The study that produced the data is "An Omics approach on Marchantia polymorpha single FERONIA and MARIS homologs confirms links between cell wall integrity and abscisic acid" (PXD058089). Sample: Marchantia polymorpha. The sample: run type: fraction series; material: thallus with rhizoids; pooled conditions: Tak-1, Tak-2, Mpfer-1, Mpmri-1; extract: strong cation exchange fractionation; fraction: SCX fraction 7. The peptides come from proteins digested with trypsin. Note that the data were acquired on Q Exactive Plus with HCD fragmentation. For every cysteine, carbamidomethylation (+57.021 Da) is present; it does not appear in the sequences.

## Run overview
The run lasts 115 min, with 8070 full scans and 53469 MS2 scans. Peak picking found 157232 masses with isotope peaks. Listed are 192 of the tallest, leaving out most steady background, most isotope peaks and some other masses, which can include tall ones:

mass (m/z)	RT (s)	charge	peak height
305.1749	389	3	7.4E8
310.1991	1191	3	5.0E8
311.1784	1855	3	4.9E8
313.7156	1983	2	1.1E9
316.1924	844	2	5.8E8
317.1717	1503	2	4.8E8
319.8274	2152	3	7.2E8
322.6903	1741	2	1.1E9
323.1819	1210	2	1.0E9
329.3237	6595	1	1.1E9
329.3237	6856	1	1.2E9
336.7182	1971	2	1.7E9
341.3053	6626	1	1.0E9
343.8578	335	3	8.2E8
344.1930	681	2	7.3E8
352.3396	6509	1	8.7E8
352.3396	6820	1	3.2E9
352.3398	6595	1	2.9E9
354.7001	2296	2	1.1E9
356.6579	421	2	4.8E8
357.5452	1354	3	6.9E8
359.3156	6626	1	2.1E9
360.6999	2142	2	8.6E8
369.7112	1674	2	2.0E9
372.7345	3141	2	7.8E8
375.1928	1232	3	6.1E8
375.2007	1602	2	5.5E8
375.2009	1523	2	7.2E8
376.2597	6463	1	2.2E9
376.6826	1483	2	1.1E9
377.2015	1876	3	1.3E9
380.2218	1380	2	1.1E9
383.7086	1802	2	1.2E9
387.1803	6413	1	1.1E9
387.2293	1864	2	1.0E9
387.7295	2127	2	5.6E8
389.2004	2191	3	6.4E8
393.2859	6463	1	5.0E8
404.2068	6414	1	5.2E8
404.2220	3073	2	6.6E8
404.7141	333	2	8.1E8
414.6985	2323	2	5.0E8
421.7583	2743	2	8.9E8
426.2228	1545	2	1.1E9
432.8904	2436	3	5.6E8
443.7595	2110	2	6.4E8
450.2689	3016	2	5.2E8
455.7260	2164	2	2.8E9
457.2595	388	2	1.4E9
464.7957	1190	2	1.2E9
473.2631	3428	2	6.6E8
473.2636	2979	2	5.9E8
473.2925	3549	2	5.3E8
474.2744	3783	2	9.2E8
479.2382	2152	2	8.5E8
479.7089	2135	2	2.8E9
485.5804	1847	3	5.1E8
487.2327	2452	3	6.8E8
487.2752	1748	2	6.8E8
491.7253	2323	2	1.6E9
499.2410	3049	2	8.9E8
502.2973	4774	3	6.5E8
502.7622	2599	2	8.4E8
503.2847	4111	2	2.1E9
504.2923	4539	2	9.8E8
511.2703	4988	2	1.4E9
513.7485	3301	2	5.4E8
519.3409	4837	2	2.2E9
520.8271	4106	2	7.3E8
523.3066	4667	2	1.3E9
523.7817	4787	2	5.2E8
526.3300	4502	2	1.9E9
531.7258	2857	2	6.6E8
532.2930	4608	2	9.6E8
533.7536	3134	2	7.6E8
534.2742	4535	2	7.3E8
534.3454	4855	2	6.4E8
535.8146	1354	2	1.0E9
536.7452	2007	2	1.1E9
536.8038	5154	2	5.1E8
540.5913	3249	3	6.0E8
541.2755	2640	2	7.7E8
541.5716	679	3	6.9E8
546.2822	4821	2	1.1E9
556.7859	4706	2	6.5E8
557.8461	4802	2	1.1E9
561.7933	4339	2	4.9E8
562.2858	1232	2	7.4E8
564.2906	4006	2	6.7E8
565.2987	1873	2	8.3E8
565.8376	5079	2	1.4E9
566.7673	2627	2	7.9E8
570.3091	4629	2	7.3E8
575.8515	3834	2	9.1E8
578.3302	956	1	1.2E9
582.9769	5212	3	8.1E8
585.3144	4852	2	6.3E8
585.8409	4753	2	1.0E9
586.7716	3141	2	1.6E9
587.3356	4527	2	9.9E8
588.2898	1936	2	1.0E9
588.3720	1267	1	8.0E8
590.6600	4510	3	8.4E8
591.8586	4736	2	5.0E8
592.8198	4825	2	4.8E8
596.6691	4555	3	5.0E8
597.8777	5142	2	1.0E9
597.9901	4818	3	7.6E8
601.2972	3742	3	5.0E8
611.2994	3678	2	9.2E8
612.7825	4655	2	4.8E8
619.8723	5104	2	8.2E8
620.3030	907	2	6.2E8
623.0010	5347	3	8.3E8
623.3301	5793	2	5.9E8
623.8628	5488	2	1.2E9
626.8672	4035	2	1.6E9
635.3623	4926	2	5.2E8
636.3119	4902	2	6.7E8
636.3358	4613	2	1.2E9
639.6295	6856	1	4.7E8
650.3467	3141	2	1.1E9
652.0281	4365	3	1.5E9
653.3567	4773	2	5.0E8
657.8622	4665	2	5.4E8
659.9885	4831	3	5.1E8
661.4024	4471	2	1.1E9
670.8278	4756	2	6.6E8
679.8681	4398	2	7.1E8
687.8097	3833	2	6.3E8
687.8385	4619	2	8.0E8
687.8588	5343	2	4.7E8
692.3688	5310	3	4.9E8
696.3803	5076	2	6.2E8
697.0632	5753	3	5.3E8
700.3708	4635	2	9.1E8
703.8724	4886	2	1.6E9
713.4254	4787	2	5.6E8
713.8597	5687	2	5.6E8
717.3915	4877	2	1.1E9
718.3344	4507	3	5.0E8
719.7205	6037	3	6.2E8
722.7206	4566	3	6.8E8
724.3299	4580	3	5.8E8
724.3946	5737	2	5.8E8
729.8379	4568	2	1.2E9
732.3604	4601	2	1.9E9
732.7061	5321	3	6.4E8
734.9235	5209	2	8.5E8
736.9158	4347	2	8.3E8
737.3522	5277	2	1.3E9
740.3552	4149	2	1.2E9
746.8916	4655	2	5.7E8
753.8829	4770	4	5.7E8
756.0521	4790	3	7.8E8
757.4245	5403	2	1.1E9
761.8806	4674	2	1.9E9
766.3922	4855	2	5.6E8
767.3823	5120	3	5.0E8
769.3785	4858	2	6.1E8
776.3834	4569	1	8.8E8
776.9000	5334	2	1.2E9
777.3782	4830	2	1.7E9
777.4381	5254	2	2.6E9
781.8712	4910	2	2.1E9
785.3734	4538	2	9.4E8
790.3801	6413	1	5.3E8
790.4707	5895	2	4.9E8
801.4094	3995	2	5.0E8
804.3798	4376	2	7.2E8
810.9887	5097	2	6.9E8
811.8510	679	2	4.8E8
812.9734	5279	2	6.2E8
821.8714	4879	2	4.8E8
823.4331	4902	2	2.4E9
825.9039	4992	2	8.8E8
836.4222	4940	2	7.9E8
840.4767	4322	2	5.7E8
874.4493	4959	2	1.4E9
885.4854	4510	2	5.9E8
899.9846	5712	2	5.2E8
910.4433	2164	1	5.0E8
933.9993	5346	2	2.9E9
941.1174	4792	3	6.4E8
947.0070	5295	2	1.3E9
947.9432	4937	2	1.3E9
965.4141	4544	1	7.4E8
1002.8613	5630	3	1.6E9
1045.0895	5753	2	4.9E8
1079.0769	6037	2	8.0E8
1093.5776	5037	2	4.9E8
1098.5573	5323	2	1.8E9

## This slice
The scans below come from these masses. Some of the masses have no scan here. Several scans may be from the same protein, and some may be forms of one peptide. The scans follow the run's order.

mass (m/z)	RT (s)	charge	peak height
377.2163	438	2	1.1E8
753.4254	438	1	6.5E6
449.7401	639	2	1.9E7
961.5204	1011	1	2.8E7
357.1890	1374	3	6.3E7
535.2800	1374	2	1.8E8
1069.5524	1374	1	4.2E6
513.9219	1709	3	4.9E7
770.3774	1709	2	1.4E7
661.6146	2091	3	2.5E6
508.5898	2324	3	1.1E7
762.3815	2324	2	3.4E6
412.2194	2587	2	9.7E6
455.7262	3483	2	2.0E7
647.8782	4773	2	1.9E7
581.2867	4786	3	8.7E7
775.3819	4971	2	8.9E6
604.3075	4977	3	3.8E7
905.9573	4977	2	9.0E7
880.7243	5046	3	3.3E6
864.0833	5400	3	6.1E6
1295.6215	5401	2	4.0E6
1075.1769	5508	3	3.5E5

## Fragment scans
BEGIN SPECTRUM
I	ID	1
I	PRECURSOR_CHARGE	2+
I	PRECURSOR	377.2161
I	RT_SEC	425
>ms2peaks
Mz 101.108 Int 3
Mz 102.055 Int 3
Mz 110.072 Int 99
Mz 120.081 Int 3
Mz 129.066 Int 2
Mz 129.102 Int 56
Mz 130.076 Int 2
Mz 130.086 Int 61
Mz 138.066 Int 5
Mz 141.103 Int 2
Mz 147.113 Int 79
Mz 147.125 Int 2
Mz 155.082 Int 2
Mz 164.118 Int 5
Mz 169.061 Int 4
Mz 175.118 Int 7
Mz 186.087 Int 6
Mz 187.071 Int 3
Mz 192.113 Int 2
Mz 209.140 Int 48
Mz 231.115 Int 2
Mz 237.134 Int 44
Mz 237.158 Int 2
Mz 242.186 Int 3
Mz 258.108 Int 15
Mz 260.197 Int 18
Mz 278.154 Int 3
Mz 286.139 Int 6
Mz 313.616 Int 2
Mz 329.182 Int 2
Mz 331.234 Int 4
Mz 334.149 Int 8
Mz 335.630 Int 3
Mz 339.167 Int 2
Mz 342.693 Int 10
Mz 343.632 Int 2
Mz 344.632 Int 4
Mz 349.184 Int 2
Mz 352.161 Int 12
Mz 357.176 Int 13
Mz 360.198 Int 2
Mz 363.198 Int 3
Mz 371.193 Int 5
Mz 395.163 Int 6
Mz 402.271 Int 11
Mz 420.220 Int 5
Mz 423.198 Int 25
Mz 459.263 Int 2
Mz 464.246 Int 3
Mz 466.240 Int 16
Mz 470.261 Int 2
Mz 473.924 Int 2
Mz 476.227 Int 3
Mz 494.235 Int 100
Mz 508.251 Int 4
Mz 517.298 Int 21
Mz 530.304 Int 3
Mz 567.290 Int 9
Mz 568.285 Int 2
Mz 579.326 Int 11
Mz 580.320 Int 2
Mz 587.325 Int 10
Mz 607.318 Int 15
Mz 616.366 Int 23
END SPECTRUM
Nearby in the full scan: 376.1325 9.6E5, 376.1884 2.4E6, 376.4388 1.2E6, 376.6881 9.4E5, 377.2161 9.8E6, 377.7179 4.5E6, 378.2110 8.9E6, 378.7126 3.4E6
Match: HVDAAIK, probability 0.99
Ions assigned:
b(5): 494.235
H immonium: 110.072
y(1): 147.113
y(1)-NH3: 130.086
y(1)-H2O: 129.102
a(2): 209.140
b(2): 237.134
b(4): 423.198
y(6): 616.366
y(5): 517.298
y(2): 260.197
a(5): 466.240
b(6): 607.318
internal DAA: 258.108
internal VDAA: 357.176
b(3): 352.161
y(4): 402.271
a(6): 579.326
b(3)-H2O: 334.149
internal VDA: 286.139
internal DAAI: 371.193
y(3): 331.234
y(2)-H2O: 242.186
b(5)-H2O: 476.227
internal DA: 187.071
K immonium: 101.108

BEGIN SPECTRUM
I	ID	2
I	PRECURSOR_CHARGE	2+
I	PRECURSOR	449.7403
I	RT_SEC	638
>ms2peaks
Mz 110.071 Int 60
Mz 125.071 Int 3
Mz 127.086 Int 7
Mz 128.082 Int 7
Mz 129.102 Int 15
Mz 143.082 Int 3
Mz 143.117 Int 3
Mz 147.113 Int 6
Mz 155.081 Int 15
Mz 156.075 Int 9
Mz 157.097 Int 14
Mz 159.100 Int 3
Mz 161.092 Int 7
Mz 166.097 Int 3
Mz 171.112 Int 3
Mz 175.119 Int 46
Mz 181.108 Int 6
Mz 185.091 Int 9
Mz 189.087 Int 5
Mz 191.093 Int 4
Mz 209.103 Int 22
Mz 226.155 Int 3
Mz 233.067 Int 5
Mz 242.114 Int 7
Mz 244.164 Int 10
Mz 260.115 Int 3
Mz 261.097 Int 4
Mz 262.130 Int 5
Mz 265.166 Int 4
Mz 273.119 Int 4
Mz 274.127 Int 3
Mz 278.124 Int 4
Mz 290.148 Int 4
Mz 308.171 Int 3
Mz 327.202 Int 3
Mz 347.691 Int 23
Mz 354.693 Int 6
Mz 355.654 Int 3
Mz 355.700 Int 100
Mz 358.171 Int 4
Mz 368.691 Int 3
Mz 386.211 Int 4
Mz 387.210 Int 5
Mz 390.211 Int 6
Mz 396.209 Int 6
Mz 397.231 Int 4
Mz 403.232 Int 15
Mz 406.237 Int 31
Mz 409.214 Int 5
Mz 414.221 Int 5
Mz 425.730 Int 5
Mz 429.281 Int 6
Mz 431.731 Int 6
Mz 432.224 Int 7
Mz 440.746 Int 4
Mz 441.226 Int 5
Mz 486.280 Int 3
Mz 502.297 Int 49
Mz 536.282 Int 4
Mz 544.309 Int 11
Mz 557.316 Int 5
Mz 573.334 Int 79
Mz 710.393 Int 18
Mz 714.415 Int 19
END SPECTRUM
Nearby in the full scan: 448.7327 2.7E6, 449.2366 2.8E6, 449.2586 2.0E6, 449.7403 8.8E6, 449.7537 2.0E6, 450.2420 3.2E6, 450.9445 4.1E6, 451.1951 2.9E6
Match: unidentified

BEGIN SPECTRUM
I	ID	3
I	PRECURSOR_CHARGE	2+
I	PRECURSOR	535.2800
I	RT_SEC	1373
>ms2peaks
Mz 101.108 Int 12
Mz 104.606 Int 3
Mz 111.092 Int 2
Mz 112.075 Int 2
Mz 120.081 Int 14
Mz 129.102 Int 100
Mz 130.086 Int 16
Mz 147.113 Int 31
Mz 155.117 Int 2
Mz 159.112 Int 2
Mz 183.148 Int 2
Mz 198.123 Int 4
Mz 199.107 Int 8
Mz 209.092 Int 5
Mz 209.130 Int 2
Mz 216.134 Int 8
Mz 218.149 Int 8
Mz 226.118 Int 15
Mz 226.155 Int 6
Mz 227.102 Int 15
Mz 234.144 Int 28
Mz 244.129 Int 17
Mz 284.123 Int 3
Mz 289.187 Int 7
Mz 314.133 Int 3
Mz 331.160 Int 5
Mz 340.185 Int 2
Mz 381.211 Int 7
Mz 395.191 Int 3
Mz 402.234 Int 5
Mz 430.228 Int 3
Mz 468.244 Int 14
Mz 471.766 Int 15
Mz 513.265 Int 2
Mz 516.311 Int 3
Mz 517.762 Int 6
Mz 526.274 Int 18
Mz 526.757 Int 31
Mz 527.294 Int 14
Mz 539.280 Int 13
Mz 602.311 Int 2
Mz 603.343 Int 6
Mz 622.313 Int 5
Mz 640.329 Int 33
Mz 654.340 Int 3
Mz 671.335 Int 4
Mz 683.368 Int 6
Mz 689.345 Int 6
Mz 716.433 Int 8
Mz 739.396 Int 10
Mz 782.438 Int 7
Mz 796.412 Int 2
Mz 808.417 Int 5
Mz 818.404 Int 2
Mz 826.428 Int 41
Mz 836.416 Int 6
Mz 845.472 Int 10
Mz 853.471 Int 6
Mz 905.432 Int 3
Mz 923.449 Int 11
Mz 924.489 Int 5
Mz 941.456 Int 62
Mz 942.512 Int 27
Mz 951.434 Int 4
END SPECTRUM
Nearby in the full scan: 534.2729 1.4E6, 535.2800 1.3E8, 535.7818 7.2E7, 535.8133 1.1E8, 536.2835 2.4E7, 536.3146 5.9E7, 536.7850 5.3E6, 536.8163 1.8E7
Match: KDSVTASFSK, probability 0.99
Ions assigned:
y(1)-H2O: 129.102
y(9): 941.456
y(8): 826.428
y(6): 640.329
y(1): 147.113
y(2): 234.144
parent-H2O^2: 526.274
b(2): 244.129
y(1)-NH3: 130.086
b(2)-NH3: 227.102
b(2)-H2O: 226.118
F immonium: 120.081
y(4): 468.244
y(5): 539.280
a(1): 101.108
b(9): 923.449
y(7): 739.396
a(2): 216.134
y(3): 381.211
b(7): 689.345
b(8): 836.416
b(3): 331.160
y(8)-H2O: 808.417
a(4): 402.234
y(6)-H2O: 622.313
b(7)-H2O: 671.335
b(9)-H2O: 905.432
b(3)-NH3: 314.133
b(4): 430.228
b(5)-H2O: 513.265
b(6): 602.311
b(8)-H2O: 818.404
Likely also present: KPELSGAVAAK, 2+, precursor 535.81. Ions: y(2) 218.149, b(2) 226.155, y(3) 289.187, y(6) 516.311, y(7) 603.343, b(7) 683.368, y(8) 716.433, b(8) 782.438, y(9) 845.472, b(9) 853.471

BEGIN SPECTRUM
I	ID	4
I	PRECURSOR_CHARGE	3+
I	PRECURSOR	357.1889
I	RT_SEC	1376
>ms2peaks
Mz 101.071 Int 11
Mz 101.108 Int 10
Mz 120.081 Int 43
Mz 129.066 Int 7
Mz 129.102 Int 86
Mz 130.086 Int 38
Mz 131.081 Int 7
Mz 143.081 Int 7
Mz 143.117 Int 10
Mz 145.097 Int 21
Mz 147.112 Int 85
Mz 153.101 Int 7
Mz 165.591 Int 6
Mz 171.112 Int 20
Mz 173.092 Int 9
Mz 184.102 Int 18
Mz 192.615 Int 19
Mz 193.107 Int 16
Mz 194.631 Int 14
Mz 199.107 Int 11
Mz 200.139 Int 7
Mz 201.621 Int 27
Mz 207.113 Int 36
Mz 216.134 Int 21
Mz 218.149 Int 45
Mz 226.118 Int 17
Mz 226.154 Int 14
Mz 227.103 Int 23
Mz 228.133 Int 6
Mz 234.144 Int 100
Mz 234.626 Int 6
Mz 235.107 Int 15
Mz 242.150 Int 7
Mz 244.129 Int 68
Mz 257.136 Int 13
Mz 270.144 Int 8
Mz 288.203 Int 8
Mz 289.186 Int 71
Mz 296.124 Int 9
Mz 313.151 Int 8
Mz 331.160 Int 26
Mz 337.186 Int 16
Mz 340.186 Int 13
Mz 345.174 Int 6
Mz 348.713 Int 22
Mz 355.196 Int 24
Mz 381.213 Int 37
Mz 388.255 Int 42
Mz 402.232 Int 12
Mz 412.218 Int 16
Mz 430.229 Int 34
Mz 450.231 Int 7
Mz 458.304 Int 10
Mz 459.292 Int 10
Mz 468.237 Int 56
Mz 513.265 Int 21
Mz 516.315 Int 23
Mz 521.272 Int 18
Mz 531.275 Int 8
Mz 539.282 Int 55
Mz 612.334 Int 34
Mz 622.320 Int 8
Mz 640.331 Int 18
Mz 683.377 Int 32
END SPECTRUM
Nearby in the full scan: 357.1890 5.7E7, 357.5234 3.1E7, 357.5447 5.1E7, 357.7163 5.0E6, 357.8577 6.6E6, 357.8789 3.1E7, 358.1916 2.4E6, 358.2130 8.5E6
The same neutral mass as scan 3, at another charge and at about the same time. The peaks in common include that scan's b(2), b(3), b(4), y(1), y(2), y(3), y(5) and y(6).
Match: KDSVTASFSK, probability 0.99
Ions assigned:
y(2): 234.144
y(1)-H2O: 129.102
y(1): 147.112
b(2): 244.129
y(5): 539.282
F immonium: 120.081
y(1)-NH3: 130.086
y(3): 381.213
internal SF-CO: 207.113
b(4): 430.229
b(3): 331.160
b(2)-NH3: 227.103
a(2): 216.134
b(5)-H2O: 513.265
internal TA-CO: 145.097
y(6): 640.331
y(5)-H2O: 521.272
b(2)-H2O: 226.118
b(4)-H2O: 412.218
internal SF: 235.107
b(5)-H2O^2: 257.136
a(4): 402.232
a(1): 101.108
internal TA: 173.092
b(3)-H2O: 313.151
b(5): 531.275
y(6)-H2O: 622.320
y(5)^2: 270.144
y(4)-H2O: 450.231
b(7)^2: 345.174
y(4)^2: 234.626
Likely also present: KPELSGAVAAK, 3+, precursor 357.54. Ions: y(2) 218.149, b(2) 226.154, y(3) 289.186, b(3) 355.196, y(4) 388.255, y(5) 459.292, y(6) 516.315, b(6) 612.334

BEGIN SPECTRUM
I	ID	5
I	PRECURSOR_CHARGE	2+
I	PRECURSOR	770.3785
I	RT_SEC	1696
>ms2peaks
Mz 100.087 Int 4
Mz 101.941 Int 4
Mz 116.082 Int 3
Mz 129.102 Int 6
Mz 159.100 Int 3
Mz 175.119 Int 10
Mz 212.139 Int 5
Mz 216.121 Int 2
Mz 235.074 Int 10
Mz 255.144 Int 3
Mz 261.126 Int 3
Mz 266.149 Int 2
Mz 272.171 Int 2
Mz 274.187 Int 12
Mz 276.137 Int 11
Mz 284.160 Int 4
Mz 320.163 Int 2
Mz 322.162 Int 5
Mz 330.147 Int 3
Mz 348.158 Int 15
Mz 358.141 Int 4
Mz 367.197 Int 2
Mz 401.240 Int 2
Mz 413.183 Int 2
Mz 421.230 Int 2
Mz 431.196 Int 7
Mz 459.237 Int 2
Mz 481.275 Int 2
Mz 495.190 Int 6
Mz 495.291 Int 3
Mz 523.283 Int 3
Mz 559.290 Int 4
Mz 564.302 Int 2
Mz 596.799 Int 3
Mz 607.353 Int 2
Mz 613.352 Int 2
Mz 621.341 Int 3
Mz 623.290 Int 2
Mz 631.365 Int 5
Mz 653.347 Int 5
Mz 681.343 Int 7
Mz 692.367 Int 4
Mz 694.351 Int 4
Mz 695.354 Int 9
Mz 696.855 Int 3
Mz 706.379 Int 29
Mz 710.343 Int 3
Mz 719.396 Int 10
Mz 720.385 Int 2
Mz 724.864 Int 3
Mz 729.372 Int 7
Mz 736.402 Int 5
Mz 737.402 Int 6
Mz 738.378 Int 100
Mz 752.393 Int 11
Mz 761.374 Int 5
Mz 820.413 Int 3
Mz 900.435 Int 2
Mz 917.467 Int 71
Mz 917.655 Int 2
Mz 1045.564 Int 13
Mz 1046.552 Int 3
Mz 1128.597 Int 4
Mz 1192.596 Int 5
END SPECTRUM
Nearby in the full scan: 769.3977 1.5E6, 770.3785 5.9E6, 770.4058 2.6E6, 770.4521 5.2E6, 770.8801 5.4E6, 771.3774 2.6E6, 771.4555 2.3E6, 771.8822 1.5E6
Match: M(ox)SLM(ox)KPTTNTEVR, probability 0.99
Ions assigned:
parent-CH4SO^2: 738.378
y(8): 917.467
b(3): 348.158
y(9): 1045.564
y(2): 274.187
b(2): 235.074
y(1): 175.119
b(4)-CH4SO: 431.196
b(4): 495.190
parent-H2O^2: 761.374
y(10): 1192.596
y(11)^2: 653.347
b(3)-CH4SO: 284.160
y(10)-CH4SO: 1128.597
b(5)-CH4SO: 559.290
y(11)-CH4SO^2: 621.341
y(10)^2: 596.799
y(12)^2: 696.855
y(9)^2: 523.283
b(3)-H2O: 330.147
y(7): 820.413
b(5): 623.290
a(3): 320.163
y(8)-NH3: 900.435
y(8)^2: 459.237

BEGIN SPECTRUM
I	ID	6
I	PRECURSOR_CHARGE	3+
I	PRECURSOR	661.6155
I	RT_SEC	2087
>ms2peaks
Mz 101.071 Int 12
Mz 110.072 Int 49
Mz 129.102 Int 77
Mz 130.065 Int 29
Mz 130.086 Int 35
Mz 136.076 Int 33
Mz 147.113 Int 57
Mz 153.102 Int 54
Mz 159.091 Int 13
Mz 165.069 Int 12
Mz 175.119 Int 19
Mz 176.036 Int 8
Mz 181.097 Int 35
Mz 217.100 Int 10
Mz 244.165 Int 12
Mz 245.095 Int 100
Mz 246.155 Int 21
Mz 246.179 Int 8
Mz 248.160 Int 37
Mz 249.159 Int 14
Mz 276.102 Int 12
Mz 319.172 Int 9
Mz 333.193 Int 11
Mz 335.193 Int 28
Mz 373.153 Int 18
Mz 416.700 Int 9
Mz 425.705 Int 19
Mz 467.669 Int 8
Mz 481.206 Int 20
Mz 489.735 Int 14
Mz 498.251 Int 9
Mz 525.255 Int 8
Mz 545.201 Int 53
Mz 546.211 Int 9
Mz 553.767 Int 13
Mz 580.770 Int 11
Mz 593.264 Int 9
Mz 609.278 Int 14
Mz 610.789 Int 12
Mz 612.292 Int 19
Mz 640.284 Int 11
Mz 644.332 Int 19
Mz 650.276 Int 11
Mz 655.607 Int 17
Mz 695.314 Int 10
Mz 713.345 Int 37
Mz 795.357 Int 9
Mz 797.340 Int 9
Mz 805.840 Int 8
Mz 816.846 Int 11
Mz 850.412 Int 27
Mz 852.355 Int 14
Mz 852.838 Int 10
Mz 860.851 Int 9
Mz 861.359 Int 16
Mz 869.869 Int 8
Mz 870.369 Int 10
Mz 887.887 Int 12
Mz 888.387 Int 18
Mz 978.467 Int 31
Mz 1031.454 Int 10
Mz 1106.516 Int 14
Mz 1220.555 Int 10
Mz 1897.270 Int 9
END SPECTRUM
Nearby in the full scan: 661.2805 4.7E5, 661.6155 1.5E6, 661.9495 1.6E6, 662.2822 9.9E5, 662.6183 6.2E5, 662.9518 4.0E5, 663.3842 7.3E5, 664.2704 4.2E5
Match: unassigned

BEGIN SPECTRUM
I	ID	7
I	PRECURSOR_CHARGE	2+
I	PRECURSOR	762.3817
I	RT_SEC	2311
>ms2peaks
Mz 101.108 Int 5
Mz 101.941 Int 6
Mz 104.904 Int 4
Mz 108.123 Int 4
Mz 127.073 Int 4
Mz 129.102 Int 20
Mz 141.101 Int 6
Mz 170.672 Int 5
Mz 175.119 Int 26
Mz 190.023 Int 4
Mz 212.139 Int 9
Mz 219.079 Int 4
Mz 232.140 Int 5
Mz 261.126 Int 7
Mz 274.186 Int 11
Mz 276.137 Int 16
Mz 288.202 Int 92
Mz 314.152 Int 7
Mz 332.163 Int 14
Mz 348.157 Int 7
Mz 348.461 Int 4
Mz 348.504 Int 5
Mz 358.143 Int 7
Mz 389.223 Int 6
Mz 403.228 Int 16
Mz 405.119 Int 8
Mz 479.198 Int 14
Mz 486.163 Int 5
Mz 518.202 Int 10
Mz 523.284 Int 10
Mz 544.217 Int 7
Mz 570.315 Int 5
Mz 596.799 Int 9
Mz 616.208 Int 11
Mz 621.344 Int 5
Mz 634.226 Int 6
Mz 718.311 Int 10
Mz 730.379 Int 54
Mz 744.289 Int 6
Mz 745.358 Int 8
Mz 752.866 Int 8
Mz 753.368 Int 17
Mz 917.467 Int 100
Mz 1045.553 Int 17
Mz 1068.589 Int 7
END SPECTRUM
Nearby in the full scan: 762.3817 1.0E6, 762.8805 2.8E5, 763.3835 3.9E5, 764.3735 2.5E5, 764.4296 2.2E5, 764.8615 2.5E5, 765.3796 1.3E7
Compared with scan 5, the neutral mass is about 15.99 Da lighter. Recurring here: that scan's y(1), y(2), y(8), y(9), y(9)^2 and y(10)^2. Moved by the same mass: that scan's b(2) to 219.079, b(3) to 332.163, b(4) to 479.198.
Match: MSLM(ox)KPTTNTEVR, probability 0.99
Ions assigned:
y(8): 917.467
parent-CH4SO^2: 730.379
y(1): 175.119
parent-H2O^2: 753.368
y(9): 1045.553
y(3): 403.228
internal M(ox)K: 276.137
b(3): 332.163
b(4): 479.198
y(2): 274.186
y(9)^2: 523.284
y(10)^2: 596.799
b(3)-H2O: 314.152
internal SLM(ox): 348.157
internal LM(ox): 261.126
internal LM(ox)K: 389.223
K immonium: 101.108
b(2): 219.079

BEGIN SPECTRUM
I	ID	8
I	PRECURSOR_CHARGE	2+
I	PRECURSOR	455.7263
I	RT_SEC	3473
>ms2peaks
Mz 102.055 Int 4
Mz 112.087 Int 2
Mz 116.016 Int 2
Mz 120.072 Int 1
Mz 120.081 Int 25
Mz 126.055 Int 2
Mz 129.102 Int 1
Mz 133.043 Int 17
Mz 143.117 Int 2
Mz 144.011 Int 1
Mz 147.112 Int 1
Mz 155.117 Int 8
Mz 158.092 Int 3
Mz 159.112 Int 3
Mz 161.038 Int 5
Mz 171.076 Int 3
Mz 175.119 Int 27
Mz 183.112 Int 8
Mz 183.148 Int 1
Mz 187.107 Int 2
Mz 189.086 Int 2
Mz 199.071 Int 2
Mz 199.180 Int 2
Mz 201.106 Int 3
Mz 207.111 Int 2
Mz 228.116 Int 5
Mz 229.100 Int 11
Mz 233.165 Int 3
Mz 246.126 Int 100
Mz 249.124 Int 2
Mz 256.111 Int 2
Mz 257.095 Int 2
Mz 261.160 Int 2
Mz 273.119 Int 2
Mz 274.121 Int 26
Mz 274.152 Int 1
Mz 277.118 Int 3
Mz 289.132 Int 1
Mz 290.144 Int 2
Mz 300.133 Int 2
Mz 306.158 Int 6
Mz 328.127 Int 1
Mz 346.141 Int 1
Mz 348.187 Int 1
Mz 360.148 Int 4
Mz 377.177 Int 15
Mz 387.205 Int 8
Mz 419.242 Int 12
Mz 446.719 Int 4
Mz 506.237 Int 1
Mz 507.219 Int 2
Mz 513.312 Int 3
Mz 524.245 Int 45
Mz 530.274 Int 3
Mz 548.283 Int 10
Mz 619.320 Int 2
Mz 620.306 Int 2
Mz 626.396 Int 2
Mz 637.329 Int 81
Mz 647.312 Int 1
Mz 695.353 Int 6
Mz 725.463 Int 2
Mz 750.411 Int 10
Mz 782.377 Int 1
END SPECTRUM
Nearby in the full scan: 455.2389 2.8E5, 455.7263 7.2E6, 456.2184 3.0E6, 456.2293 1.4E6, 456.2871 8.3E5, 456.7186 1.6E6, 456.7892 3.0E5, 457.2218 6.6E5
Match: CLLFSDR, probability 0.99
Ions assigned:
a(2): 246.126
y(5): 637.329
y(4): 524.245
y(1): 175.119
b(2): 274.121
F immonium: 120.081
a(1): 133.043
y(3): 377.177
y(6): 750.411
b(3): 387.205
y(3)-NH3: 360.148
parent-H2O^2: 446.719
y(1)-NH3: 158.092
internal LF-CO: 233.165
y(4)-NH3: 507.219
y(5)-NH3: 620.306
y(2): 290.144
R-NH3 immonium: 112.087
y(2)-NH3: 273.119
b(2)-H2O: 256.111
internal LF: 261.160
y(5)-H2O: 619.320
y(4)-H2O: 506.237

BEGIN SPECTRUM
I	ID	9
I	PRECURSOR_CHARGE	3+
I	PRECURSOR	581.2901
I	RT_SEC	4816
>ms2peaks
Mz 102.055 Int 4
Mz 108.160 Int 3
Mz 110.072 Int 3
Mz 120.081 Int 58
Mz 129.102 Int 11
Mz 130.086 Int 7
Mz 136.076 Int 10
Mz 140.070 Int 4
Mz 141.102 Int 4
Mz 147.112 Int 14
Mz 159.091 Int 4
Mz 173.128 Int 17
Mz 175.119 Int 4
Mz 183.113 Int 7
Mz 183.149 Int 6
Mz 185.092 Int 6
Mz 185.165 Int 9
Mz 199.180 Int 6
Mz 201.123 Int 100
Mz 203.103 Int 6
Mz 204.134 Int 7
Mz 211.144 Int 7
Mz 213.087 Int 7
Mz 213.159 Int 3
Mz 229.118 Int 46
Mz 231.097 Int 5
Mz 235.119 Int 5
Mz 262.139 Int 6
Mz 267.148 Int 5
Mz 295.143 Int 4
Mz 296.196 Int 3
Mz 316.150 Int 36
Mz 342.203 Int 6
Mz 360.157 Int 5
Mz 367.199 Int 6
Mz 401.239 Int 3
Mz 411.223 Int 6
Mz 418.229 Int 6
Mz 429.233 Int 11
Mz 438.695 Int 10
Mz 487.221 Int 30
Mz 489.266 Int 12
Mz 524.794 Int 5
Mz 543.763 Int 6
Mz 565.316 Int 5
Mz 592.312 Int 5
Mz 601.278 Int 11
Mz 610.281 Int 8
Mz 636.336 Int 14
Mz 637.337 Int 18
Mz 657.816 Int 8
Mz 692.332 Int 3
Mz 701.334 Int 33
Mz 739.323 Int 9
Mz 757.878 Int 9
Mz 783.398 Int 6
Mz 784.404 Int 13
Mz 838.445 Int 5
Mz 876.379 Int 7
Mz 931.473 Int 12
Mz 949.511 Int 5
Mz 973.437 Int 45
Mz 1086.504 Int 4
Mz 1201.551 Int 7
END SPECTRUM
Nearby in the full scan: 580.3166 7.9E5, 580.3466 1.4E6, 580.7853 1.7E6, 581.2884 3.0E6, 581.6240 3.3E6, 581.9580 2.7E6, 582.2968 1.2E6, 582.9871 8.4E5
Match: no peptide assigned

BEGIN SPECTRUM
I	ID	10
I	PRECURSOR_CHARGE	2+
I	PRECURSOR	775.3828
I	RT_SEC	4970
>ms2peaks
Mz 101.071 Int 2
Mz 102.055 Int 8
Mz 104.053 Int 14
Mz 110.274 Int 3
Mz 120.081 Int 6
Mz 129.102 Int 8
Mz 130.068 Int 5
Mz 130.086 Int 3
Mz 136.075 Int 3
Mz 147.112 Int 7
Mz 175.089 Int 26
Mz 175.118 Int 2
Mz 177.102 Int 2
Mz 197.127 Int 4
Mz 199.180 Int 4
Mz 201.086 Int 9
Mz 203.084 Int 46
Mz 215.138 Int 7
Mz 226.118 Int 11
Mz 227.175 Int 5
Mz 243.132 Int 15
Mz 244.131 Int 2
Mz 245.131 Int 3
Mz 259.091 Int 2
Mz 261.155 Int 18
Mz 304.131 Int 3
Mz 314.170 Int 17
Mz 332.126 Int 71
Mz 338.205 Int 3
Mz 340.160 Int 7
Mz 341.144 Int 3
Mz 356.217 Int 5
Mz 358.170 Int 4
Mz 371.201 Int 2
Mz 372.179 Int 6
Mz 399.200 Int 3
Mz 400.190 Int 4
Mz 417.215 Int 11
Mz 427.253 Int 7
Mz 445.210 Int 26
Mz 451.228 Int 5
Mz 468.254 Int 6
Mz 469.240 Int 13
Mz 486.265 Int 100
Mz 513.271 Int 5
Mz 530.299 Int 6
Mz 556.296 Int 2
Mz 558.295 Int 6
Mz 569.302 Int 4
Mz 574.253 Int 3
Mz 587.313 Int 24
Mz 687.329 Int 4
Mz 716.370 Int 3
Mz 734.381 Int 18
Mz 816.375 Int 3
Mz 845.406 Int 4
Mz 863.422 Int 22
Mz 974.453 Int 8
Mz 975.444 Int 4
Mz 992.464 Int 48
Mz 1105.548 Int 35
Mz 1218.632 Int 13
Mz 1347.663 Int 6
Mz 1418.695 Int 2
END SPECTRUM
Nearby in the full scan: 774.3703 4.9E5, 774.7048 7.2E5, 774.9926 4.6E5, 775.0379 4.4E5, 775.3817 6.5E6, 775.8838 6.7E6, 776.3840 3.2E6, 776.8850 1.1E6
Match: MAELLEEFTPQNK, probability 0.99
Ions assigned:
y(4): 486.265
b(3): 332.126
y(8): 992.464
b(2): 203.084
y(9): 1105.548
b(4): 445.210
a(2): 175.089
y(5): 587.313
y(7): 863.422
y(6): 734.381
y(2): 261.155
internal AEL: 314.170
internal EL: 243.132
M immonium: 104.053
y(10): 1218.632
y(4)-NH3: 469.240
internal PQ: 226.118
a(4): 417.215
internal AE: 201.086
y(1)-H2O: 129.102
y(8)-H2O: 974.453
E immonium: 102.055
internal EL-CO: 215.138
internal PQN: 340.160
internal AELL: 427.253
y(1): 147.112
a(5): 530.299
b(5): 558.295
y(4)-H2O: 468.254
F immonium: 120.081
y(11): 1347.663
internal LL: 227.175
internal ELL: 356.217
y(8)-NH3: 975.444
y(5)-H2O: 569.302
y(7)-H2O: 845.406
b(6): 687.329
internal LL-CO: 199.180
a(3): 304.131
y(6)-H2O: 716.370
b(7): 816.375
internal ELL-H2O: 338.205
y(1)-NH3: 130.086
y(3)-H2O: 371.201
Q immonium: 101.071
y(2)-NH3: 244.131
internal EE: 259.091

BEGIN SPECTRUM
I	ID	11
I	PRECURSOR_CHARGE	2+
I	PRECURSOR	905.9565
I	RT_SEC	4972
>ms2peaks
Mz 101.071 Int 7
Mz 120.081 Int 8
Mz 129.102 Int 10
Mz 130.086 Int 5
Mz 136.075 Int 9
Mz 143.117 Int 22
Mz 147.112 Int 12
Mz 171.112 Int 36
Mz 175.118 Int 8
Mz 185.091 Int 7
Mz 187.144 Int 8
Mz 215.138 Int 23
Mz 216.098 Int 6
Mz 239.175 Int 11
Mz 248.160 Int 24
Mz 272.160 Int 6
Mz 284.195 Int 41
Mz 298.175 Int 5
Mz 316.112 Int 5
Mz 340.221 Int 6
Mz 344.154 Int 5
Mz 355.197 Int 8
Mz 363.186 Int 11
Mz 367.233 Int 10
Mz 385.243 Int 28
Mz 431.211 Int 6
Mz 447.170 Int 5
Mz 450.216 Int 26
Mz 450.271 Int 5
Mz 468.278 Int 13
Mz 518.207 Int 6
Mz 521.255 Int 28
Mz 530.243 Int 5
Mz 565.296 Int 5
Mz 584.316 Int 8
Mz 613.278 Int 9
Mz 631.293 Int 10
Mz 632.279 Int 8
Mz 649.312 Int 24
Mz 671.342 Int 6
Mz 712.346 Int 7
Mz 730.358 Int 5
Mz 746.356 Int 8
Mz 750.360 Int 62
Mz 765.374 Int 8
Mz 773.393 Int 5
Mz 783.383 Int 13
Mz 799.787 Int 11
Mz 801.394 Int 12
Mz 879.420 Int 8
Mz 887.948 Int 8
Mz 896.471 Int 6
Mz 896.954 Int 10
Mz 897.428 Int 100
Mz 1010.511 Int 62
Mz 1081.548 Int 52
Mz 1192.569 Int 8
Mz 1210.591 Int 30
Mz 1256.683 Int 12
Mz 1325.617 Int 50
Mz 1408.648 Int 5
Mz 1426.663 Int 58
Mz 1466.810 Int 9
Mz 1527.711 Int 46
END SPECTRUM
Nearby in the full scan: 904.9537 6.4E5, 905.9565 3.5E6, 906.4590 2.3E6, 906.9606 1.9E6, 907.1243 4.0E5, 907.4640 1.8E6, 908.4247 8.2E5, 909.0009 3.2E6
Match: GLLTTDEALFTQASDTK, probability 0.99
Ions assigned:
y(8): 897.428
y(9): 1010.511
y(7): 750.360
y(13): 1426.663
y(10): 1081.548
y(12): 1325.617
y(14): 1527.711
b(3): 284.195
b(2): 171.112
y(11): 1210.591
y(5): 521.255
b(4): 385.243
y(4): 450.216
y(2): 248.160
y(6): 649.312
internal LT: 215.138
a(2): 143.117
b(5)-H2O: 468.278
b(8)-H2O: 783.383
b(8): 801.394
y(1): 147.112
y(3): 363.186
y(1)-H2O: 129.102
parent-H2O^2: 896.954
b(4)-H2O: 367.233
F immonium: 120.081
y(11)-H2O: 1192.569
y(8)-H2O: 879.420
internal LT-CO: 187.144
Q immonium: 101.071
b(7)-H2O: 712.346
b(9)-H2O: 896.471
internal LTTD: 431.211
y(13)-H2O: 1408.648
internal TTDE: 447.170
internal DEA: 316.112
y(1)-NH3: 130.086
b(7): 730.358

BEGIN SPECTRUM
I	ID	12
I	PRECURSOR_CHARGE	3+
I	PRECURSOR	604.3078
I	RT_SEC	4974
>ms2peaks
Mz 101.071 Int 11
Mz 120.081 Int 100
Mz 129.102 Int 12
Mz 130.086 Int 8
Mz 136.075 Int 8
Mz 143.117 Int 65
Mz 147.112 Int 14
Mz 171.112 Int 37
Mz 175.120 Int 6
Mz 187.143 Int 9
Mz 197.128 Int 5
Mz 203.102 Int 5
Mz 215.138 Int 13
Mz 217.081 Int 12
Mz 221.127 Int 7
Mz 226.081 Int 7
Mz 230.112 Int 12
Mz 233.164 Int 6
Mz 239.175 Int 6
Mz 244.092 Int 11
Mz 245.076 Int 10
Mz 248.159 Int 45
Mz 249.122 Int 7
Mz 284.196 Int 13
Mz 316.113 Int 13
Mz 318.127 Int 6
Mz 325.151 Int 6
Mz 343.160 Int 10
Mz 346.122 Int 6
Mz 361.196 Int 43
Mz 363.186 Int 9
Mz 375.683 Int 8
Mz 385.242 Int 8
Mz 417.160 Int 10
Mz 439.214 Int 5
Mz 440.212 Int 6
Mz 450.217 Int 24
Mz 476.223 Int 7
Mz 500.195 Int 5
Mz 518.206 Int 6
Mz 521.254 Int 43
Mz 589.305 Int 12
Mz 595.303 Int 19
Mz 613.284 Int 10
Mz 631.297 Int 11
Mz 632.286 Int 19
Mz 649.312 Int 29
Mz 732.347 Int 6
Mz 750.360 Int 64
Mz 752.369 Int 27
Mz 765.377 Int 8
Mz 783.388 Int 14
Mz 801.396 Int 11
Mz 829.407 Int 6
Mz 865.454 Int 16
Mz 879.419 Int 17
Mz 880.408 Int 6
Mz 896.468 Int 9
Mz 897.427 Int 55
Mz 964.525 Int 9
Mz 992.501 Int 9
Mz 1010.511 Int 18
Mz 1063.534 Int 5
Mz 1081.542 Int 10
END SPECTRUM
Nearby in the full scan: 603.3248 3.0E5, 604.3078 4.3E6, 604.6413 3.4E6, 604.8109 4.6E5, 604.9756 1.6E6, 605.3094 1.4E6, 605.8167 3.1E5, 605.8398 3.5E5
The same neutral mass as scan 11, at another charge and at about the same time. The peaks in common include that scan's y(3), y(4), y(5), y(6), y(7), y(8), y(9) and y(10).
Match: GLLTTDEALFTQASDTK, probability 0.99
Ions assigned:
F immonium: 120.081
a(2): 143.117
y(7): 750.360
y(8): 897.427
y(2): 248.159
y(5): 521.254
b(2): 171.112
y(6): 649.312
y(4): 450.217
y(6)-NH3: 632.286
y(9): 1010.511
y(8)-H2O: 879.419
b(8)-H2O: 783.388
y(1): 147.112
internal DEA: 316.113
internal LT: 215.138
b(3): 284.196
internal TQ: 230.112
internal TD: 217.081
y(1)-H2O: 129.102
Q immonium: 101.071
y(6)-H2O: 631.297
b(8): 801.396
internal DE: 245.076
y(10): 1081.542
internal TDEA: 417.160
y(9)-H2O: 992.501
b(9)-H2O: 896.468
y(3): 363.186
internal LT-CO: 187.143
y(1)-NH3: 130.086
y(7)^2: 375.683
b(4): 385.242
internal FT-CO: 221.127
internal FT: 249.122
y(8)-NH3: 880.408
internal TDE: 346.122
internal TTD: 318.127
y(8)-H2O^2: 440.212
y(7)-H2O: 732.347
internal LT-H2O: 197.128
internal TT: 203.102
y(10)-H2O: 1063.534

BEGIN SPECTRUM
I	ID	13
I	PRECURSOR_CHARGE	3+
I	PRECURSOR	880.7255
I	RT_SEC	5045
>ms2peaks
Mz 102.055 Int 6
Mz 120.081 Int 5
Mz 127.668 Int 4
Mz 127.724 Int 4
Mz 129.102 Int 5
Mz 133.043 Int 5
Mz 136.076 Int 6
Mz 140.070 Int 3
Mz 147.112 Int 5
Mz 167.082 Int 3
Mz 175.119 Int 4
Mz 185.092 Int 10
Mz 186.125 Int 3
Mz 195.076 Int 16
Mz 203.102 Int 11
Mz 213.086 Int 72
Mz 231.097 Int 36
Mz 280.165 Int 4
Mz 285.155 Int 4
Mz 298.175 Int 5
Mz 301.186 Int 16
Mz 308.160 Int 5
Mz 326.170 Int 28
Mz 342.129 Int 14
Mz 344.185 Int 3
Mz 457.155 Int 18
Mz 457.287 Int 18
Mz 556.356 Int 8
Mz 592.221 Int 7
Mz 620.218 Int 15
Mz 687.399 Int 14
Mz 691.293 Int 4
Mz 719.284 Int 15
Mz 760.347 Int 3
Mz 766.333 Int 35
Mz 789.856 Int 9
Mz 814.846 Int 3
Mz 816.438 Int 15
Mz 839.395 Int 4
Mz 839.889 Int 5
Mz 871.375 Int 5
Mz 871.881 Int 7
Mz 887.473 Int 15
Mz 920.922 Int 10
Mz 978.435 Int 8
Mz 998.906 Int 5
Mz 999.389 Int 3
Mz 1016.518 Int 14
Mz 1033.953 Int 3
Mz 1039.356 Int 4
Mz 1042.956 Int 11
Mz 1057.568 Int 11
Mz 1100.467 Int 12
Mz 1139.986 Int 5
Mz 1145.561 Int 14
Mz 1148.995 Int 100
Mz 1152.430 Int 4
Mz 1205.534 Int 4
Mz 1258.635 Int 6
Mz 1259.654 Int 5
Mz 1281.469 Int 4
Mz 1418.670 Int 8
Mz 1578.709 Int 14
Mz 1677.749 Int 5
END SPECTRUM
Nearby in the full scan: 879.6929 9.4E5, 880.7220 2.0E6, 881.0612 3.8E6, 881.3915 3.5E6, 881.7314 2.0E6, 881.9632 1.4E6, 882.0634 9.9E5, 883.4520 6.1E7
Match: ETIPDEDYVCCLEEAEMVRPGK, probability 0.99
Ions assigned:
y(19)^2: 1148.995
b(2)-H2O: 213.086
b(2): 231.097
y(19)^3: 766.333
b(3)-H2O: 326.170
internal PDED: 457.155
y(4): 457.287
y(3): 301.186
y(7): 816.438
y(8): 887.473
internal PDEDYV: 719.284
internal PDEDY: 620.218
y(13): 1578.709
y(6): 687.399
y(10): 1145.561
internal PDE: 342.129
y(9): 1016.518
y(18)^2: 1100.467
y(17)^2: 1042.956
a(2): 203.102
y(15)^2: 920.922
y(13)^2: 789.856
y(16)^2: 978.435
y(5): 556.356
y(12): 1418.670
a(1): 102.055
y(11): 1258.635
Y immonium: 136.076
y(1): 147.112
y(14)^2 isotope: 839.889
y(1)-H2O: 129.102
y(19)-H2O^2: 1139.986
C(cam) immonium: 133.043
y(14)^2: 839.395
y(20)^2: 1205.534
y(17)-H2O^2: 1033.953
b(3): 344.185
y(2)-H2O: 186.125

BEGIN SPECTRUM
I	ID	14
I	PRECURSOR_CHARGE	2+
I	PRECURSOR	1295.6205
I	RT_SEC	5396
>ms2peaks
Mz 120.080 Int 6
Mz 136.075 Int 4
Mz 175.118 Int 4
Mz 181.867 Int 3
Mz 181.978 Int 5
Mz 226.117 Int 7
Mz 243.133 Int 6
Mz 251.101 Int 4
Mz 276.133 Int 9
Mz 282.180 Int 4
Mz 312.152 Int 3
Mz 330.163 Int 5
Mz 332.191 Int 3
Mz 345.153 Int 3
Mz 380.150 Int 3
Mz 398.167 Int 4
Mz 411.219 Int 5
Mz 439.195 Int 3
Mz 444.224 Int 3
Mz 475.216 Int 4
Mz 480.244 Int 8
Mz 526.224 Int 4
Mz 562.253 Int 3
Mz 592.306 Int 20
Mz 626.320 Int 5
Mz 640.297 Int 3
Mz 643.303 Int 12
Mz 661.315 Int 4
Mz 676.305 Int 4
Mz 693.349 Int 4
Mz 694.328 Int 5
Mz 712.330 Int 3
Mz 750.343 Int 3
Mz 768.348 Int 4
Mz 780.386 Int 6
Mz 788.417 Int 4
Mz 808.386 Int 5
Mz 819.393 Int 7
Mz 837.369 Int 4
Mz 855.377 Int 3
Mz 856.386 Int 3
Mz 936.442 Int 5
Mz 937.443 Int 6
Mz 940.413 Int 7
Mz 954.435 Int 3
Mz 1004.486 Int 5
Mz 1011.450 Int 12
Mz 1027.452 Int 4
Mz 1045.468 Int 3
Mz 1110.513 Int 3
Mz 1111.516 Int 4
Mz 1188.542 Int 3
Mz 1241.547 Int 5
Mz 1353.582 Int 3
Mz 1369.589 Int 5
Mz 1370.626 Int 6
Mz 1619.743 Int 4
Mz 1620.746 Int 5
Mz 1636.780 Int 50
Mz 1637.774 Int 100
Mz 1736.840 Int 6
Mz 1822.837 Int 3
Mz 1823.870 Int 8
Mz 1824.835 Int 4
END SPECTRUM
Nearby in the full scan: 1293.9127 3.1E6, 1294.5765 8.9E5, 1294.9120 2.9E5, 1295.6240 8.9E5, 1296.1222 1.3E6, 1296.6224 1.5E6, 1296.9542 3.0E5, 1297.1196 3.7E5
Match: LESYFQSVPGLQMVACSTPYNAK, probability 0.99
Ions assigned:
y(15): 1636.780
y(5): 592.306
y(9): 1011.450
y(8): 940.413
y(7): 780.386
b(8)-NH3: 937.443
F immonium: 120.080
b(2): 243.133
b(8)-H2O: 936.442
b(3): 330.163
y(15)-NH3 isotope: 1620.746
y(12): 1369.589
y(11): 1241.547
b(6): 768.348
y(10) isotope: 1111.516
Y immonium: 136.075
internal SYFQ: 526.224
y(6): 693.349
internal SYF: 398.167
y(15)-NH3: 1619.743
b(4)-H2O: 475.216
b(7)-H2O: 837.369
y(12)-H2O^2: 676.305
b(5): 640.297
y(10): 1110.513
internal YFQ: 439.195
y(17): 1822.837
b(6)-H2O: 750.343
b(3)-H2O: 312.152
b(8): 954.435
y(3): 332.191
b(7): 855.377

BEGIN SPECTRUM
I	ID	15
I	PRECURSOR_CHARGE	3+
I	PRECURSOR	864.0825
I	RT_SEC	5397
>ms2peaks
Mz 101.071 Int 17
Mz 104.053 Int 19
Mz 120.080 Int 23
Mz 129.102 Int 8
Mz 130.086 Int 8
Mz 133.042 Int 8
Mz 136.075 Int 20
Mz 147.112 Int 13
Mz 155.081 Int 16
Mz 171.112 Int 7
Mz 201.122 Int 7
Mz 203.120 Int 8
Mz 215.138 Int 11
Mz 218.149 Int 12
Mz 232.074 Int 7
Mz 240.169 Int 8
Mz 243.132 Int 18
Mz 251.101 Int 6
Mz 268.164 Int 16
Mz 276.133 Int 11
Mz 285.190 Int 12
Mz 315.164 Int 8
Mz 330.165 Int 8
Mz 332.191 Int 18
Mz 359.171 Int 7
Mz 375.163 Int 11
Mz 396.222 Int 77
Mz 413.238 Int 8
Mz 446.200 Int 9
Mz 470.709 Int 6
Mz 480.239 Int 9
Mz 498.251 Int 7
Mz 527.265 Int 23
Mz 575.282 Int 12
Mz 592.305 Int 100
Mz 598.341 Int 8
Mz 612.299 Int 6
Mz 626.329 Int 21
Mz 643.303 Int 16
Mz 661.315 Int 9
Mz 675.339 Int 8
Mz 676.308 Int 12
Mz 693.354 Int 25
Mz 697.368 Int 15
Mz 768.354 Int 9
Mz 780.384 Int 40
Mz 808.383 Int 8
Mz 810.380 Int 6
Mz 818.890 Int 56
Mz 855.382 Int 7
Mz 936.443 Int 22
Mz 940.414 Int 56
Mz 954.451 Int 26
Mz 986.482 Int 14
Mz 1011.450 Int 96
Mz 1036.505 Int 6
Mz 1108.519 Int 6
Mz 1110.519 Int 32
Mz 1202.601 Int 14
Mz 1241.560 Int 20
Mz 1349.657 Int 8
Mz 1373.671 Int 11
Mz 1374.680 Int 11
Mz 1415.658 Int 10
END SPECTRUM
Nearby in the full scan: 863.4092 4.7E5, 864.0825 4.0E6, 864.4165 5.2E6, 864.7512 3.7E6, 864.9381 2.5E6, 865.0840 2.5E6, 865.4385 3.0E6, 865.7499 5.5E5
The same neutral mass as scan 14, at another charge and at about the same time. The peaks in common include scan 14's y(3), y(5), y(6), y(7), y(8), y(9), y(10) and y(11).
Match: LESYFQSVPGLQMVACSTPYNAK, probability 0.99
Ions assigned:
y(5): 592.305
y(9): 1011.450
internal PGLQ: 396.222
y(15)^2: 818.890
y(8): 940.414
y(7): 780.384
y(10): 1110.519
b(8): 954.451
y(6): 693.354
internal PGLQM: 527.265
F immonium: 120.080
b(8)-H2O: 936.443
internal PGLQMV: 626.329
Y immonium: 136.075
y(11): 1241.560
M immonium: 104.053
b(2): 243.132
y(3): 332.191
Q immonium: 101.071
internal PG: 155.081
internal PGL: 268.164
y(1): 147.112
y(5)-NH3: 575.282
y(2): 218.149
y(12)-H2O^2: 676.308
internal FQ: 276.133
internal PYN: 375.163
a(2): 215.138
internal PYNA: 446.200
b(6): 768.354
b(3): 330.165
y(1)-H2O: 129.102
y(3)-NH3: 315.164
b(12): 1349.657
y(6)-H2O: 675.339
y(1)-NH3: 130.086
C(cam) immonium: 133.042
internal GL: 171.112
b(7): 855.382
y(2)-NH3: 201.122
internal AC: 232.074
internal QMV: 359.171
internal SY: 251.101
b(10): 1108.519
y(8)^2: 470.709
y(15)-NH3^2: 810.380

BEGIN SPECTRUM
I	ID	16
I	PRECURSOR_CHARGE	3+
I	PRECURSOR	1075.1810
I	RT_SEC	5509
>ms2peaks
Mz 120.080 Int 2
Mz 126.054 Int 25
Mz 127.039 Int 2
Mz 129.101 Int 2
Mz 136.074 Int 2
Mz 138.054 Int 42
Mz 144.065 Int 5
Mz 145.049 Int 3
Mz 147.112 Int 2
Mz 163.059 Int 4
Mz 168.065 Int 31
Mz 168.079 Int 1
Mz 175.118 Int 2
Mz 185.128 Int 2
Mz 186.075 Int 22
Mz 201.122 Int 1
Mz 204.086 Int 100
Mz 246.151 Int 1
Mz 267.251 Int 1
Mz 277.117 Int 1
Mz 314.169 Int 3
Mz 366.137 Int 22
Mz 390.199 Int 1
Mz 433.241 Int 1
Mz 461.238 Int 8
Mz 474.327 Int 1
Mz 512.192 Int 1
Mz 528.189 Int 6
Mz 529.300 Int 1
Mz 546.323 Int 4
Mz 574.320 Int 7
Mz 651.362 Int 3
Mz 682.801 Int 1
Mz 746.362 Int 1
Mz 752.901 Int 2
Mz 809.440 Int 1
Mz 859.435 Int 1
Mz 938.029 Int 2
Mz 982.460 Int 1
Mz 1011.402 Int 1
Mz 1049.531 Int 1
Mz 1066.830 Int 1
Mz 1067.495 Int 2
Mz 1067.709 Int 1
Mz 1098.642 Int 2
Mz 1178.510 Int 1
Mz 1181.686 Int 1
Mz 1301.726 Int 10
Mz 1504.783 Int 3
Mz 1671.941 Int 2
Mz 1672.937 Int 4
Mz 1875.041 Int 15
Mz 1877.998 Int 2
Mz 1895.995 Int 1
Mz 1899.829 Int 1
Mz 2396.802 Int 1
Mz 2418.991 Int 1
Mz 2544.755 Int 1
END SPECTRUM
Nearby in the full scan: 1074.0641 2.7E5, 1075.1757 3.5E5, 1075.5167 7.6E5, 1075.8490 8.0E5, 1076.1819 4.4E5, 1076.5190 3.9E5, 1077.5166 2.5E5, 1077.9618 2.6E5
Match: no confident match

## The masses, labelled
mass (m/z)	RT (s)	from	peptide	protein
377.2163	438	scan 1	HVDAAIK	Peroxidase (A0A176WD29)
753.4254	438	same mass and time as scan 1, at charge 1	HVDAAIK	Peroxidase (A0A176WD29)
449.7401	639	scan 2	unassigned	-
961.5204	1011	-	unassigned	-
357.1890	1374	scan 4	KDSVTASFSK	Peroxidase (A0A176WD29)
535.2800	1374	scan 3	KDSVTASFSK	Peroxidase (A0A176WD29)
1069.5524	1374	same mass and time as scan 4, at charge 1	KDSVTASFSK	Peroxidase (A0A176WD29)
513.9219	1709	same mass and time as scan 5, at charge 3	M(ox)SLM(ox)KPTTNTEVR	Peroxidase (A0A176WD29)
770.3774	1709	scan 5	M(ox)SLM(ox)KPTTNTEVR	Peroxidase (A0A176WD29)
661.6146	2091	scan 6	unassigned	-
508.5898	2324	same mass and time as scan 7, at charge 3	MSLM(ox)KPTTNTEVR	Peroxidase (A0A176WD29)
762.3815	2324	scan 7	MSLM(ox)KPTTNTEVR	Peroxidase (A0A176WD29)
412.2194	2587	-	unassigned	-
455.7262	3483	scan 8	CLLFSDR	Peroxidase (A0A176WD29)
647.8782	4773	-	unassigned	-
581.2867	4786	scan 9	unassigned	-
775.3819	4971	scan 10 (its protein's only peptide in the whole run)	MAELLEEFTPQNK	Fe2OG dioxygenase domain-containing protein (A0A2R6XJD5) (rests on one peptide)
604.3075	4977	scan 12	GLLTTDEALFTQASDTK	Peroxidase (A0A176WD29)
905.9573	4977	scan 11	GLLTTDEALFTQASDTK	Peroxidase (A0A176WD29)
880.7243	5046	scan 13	ETIPDEDYVCCLEEAEMVRPGK	pyruvate dehydrogenase (acetyl-transferring) (A0A176WAH0)
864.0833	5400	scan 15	LESYFQSVPGLQMVACSTPYNAK	pyruvate dehydrogenase (acetyl-transferring) (A0A176WAH0)
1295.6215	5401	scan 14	LESYFQSVPGLQMVACSTPYNAK	pyruvate dehydrogenase (acetyl-transferring) (A0A176WAH0)
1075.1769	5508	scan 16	unassigned	-

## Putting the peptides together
- Scans 1, 3, 4, 5, 7, 8, 11 and 12: 5 peptides of Peroxidase (AXG93_2956s1350, A0A176WD29). These scans cover residues 52-58, 156-165, 208-214, 272-288 and 312-324 of its 348 residues.
- Scans 13, 14 and 15: 2 peptides of pyruvate dehydrogenase (acetyl-transferring) (AXG93_1112s1030, A0A176WAH0). These scans cover residues 223-245 and 271-292 of its 415 residues.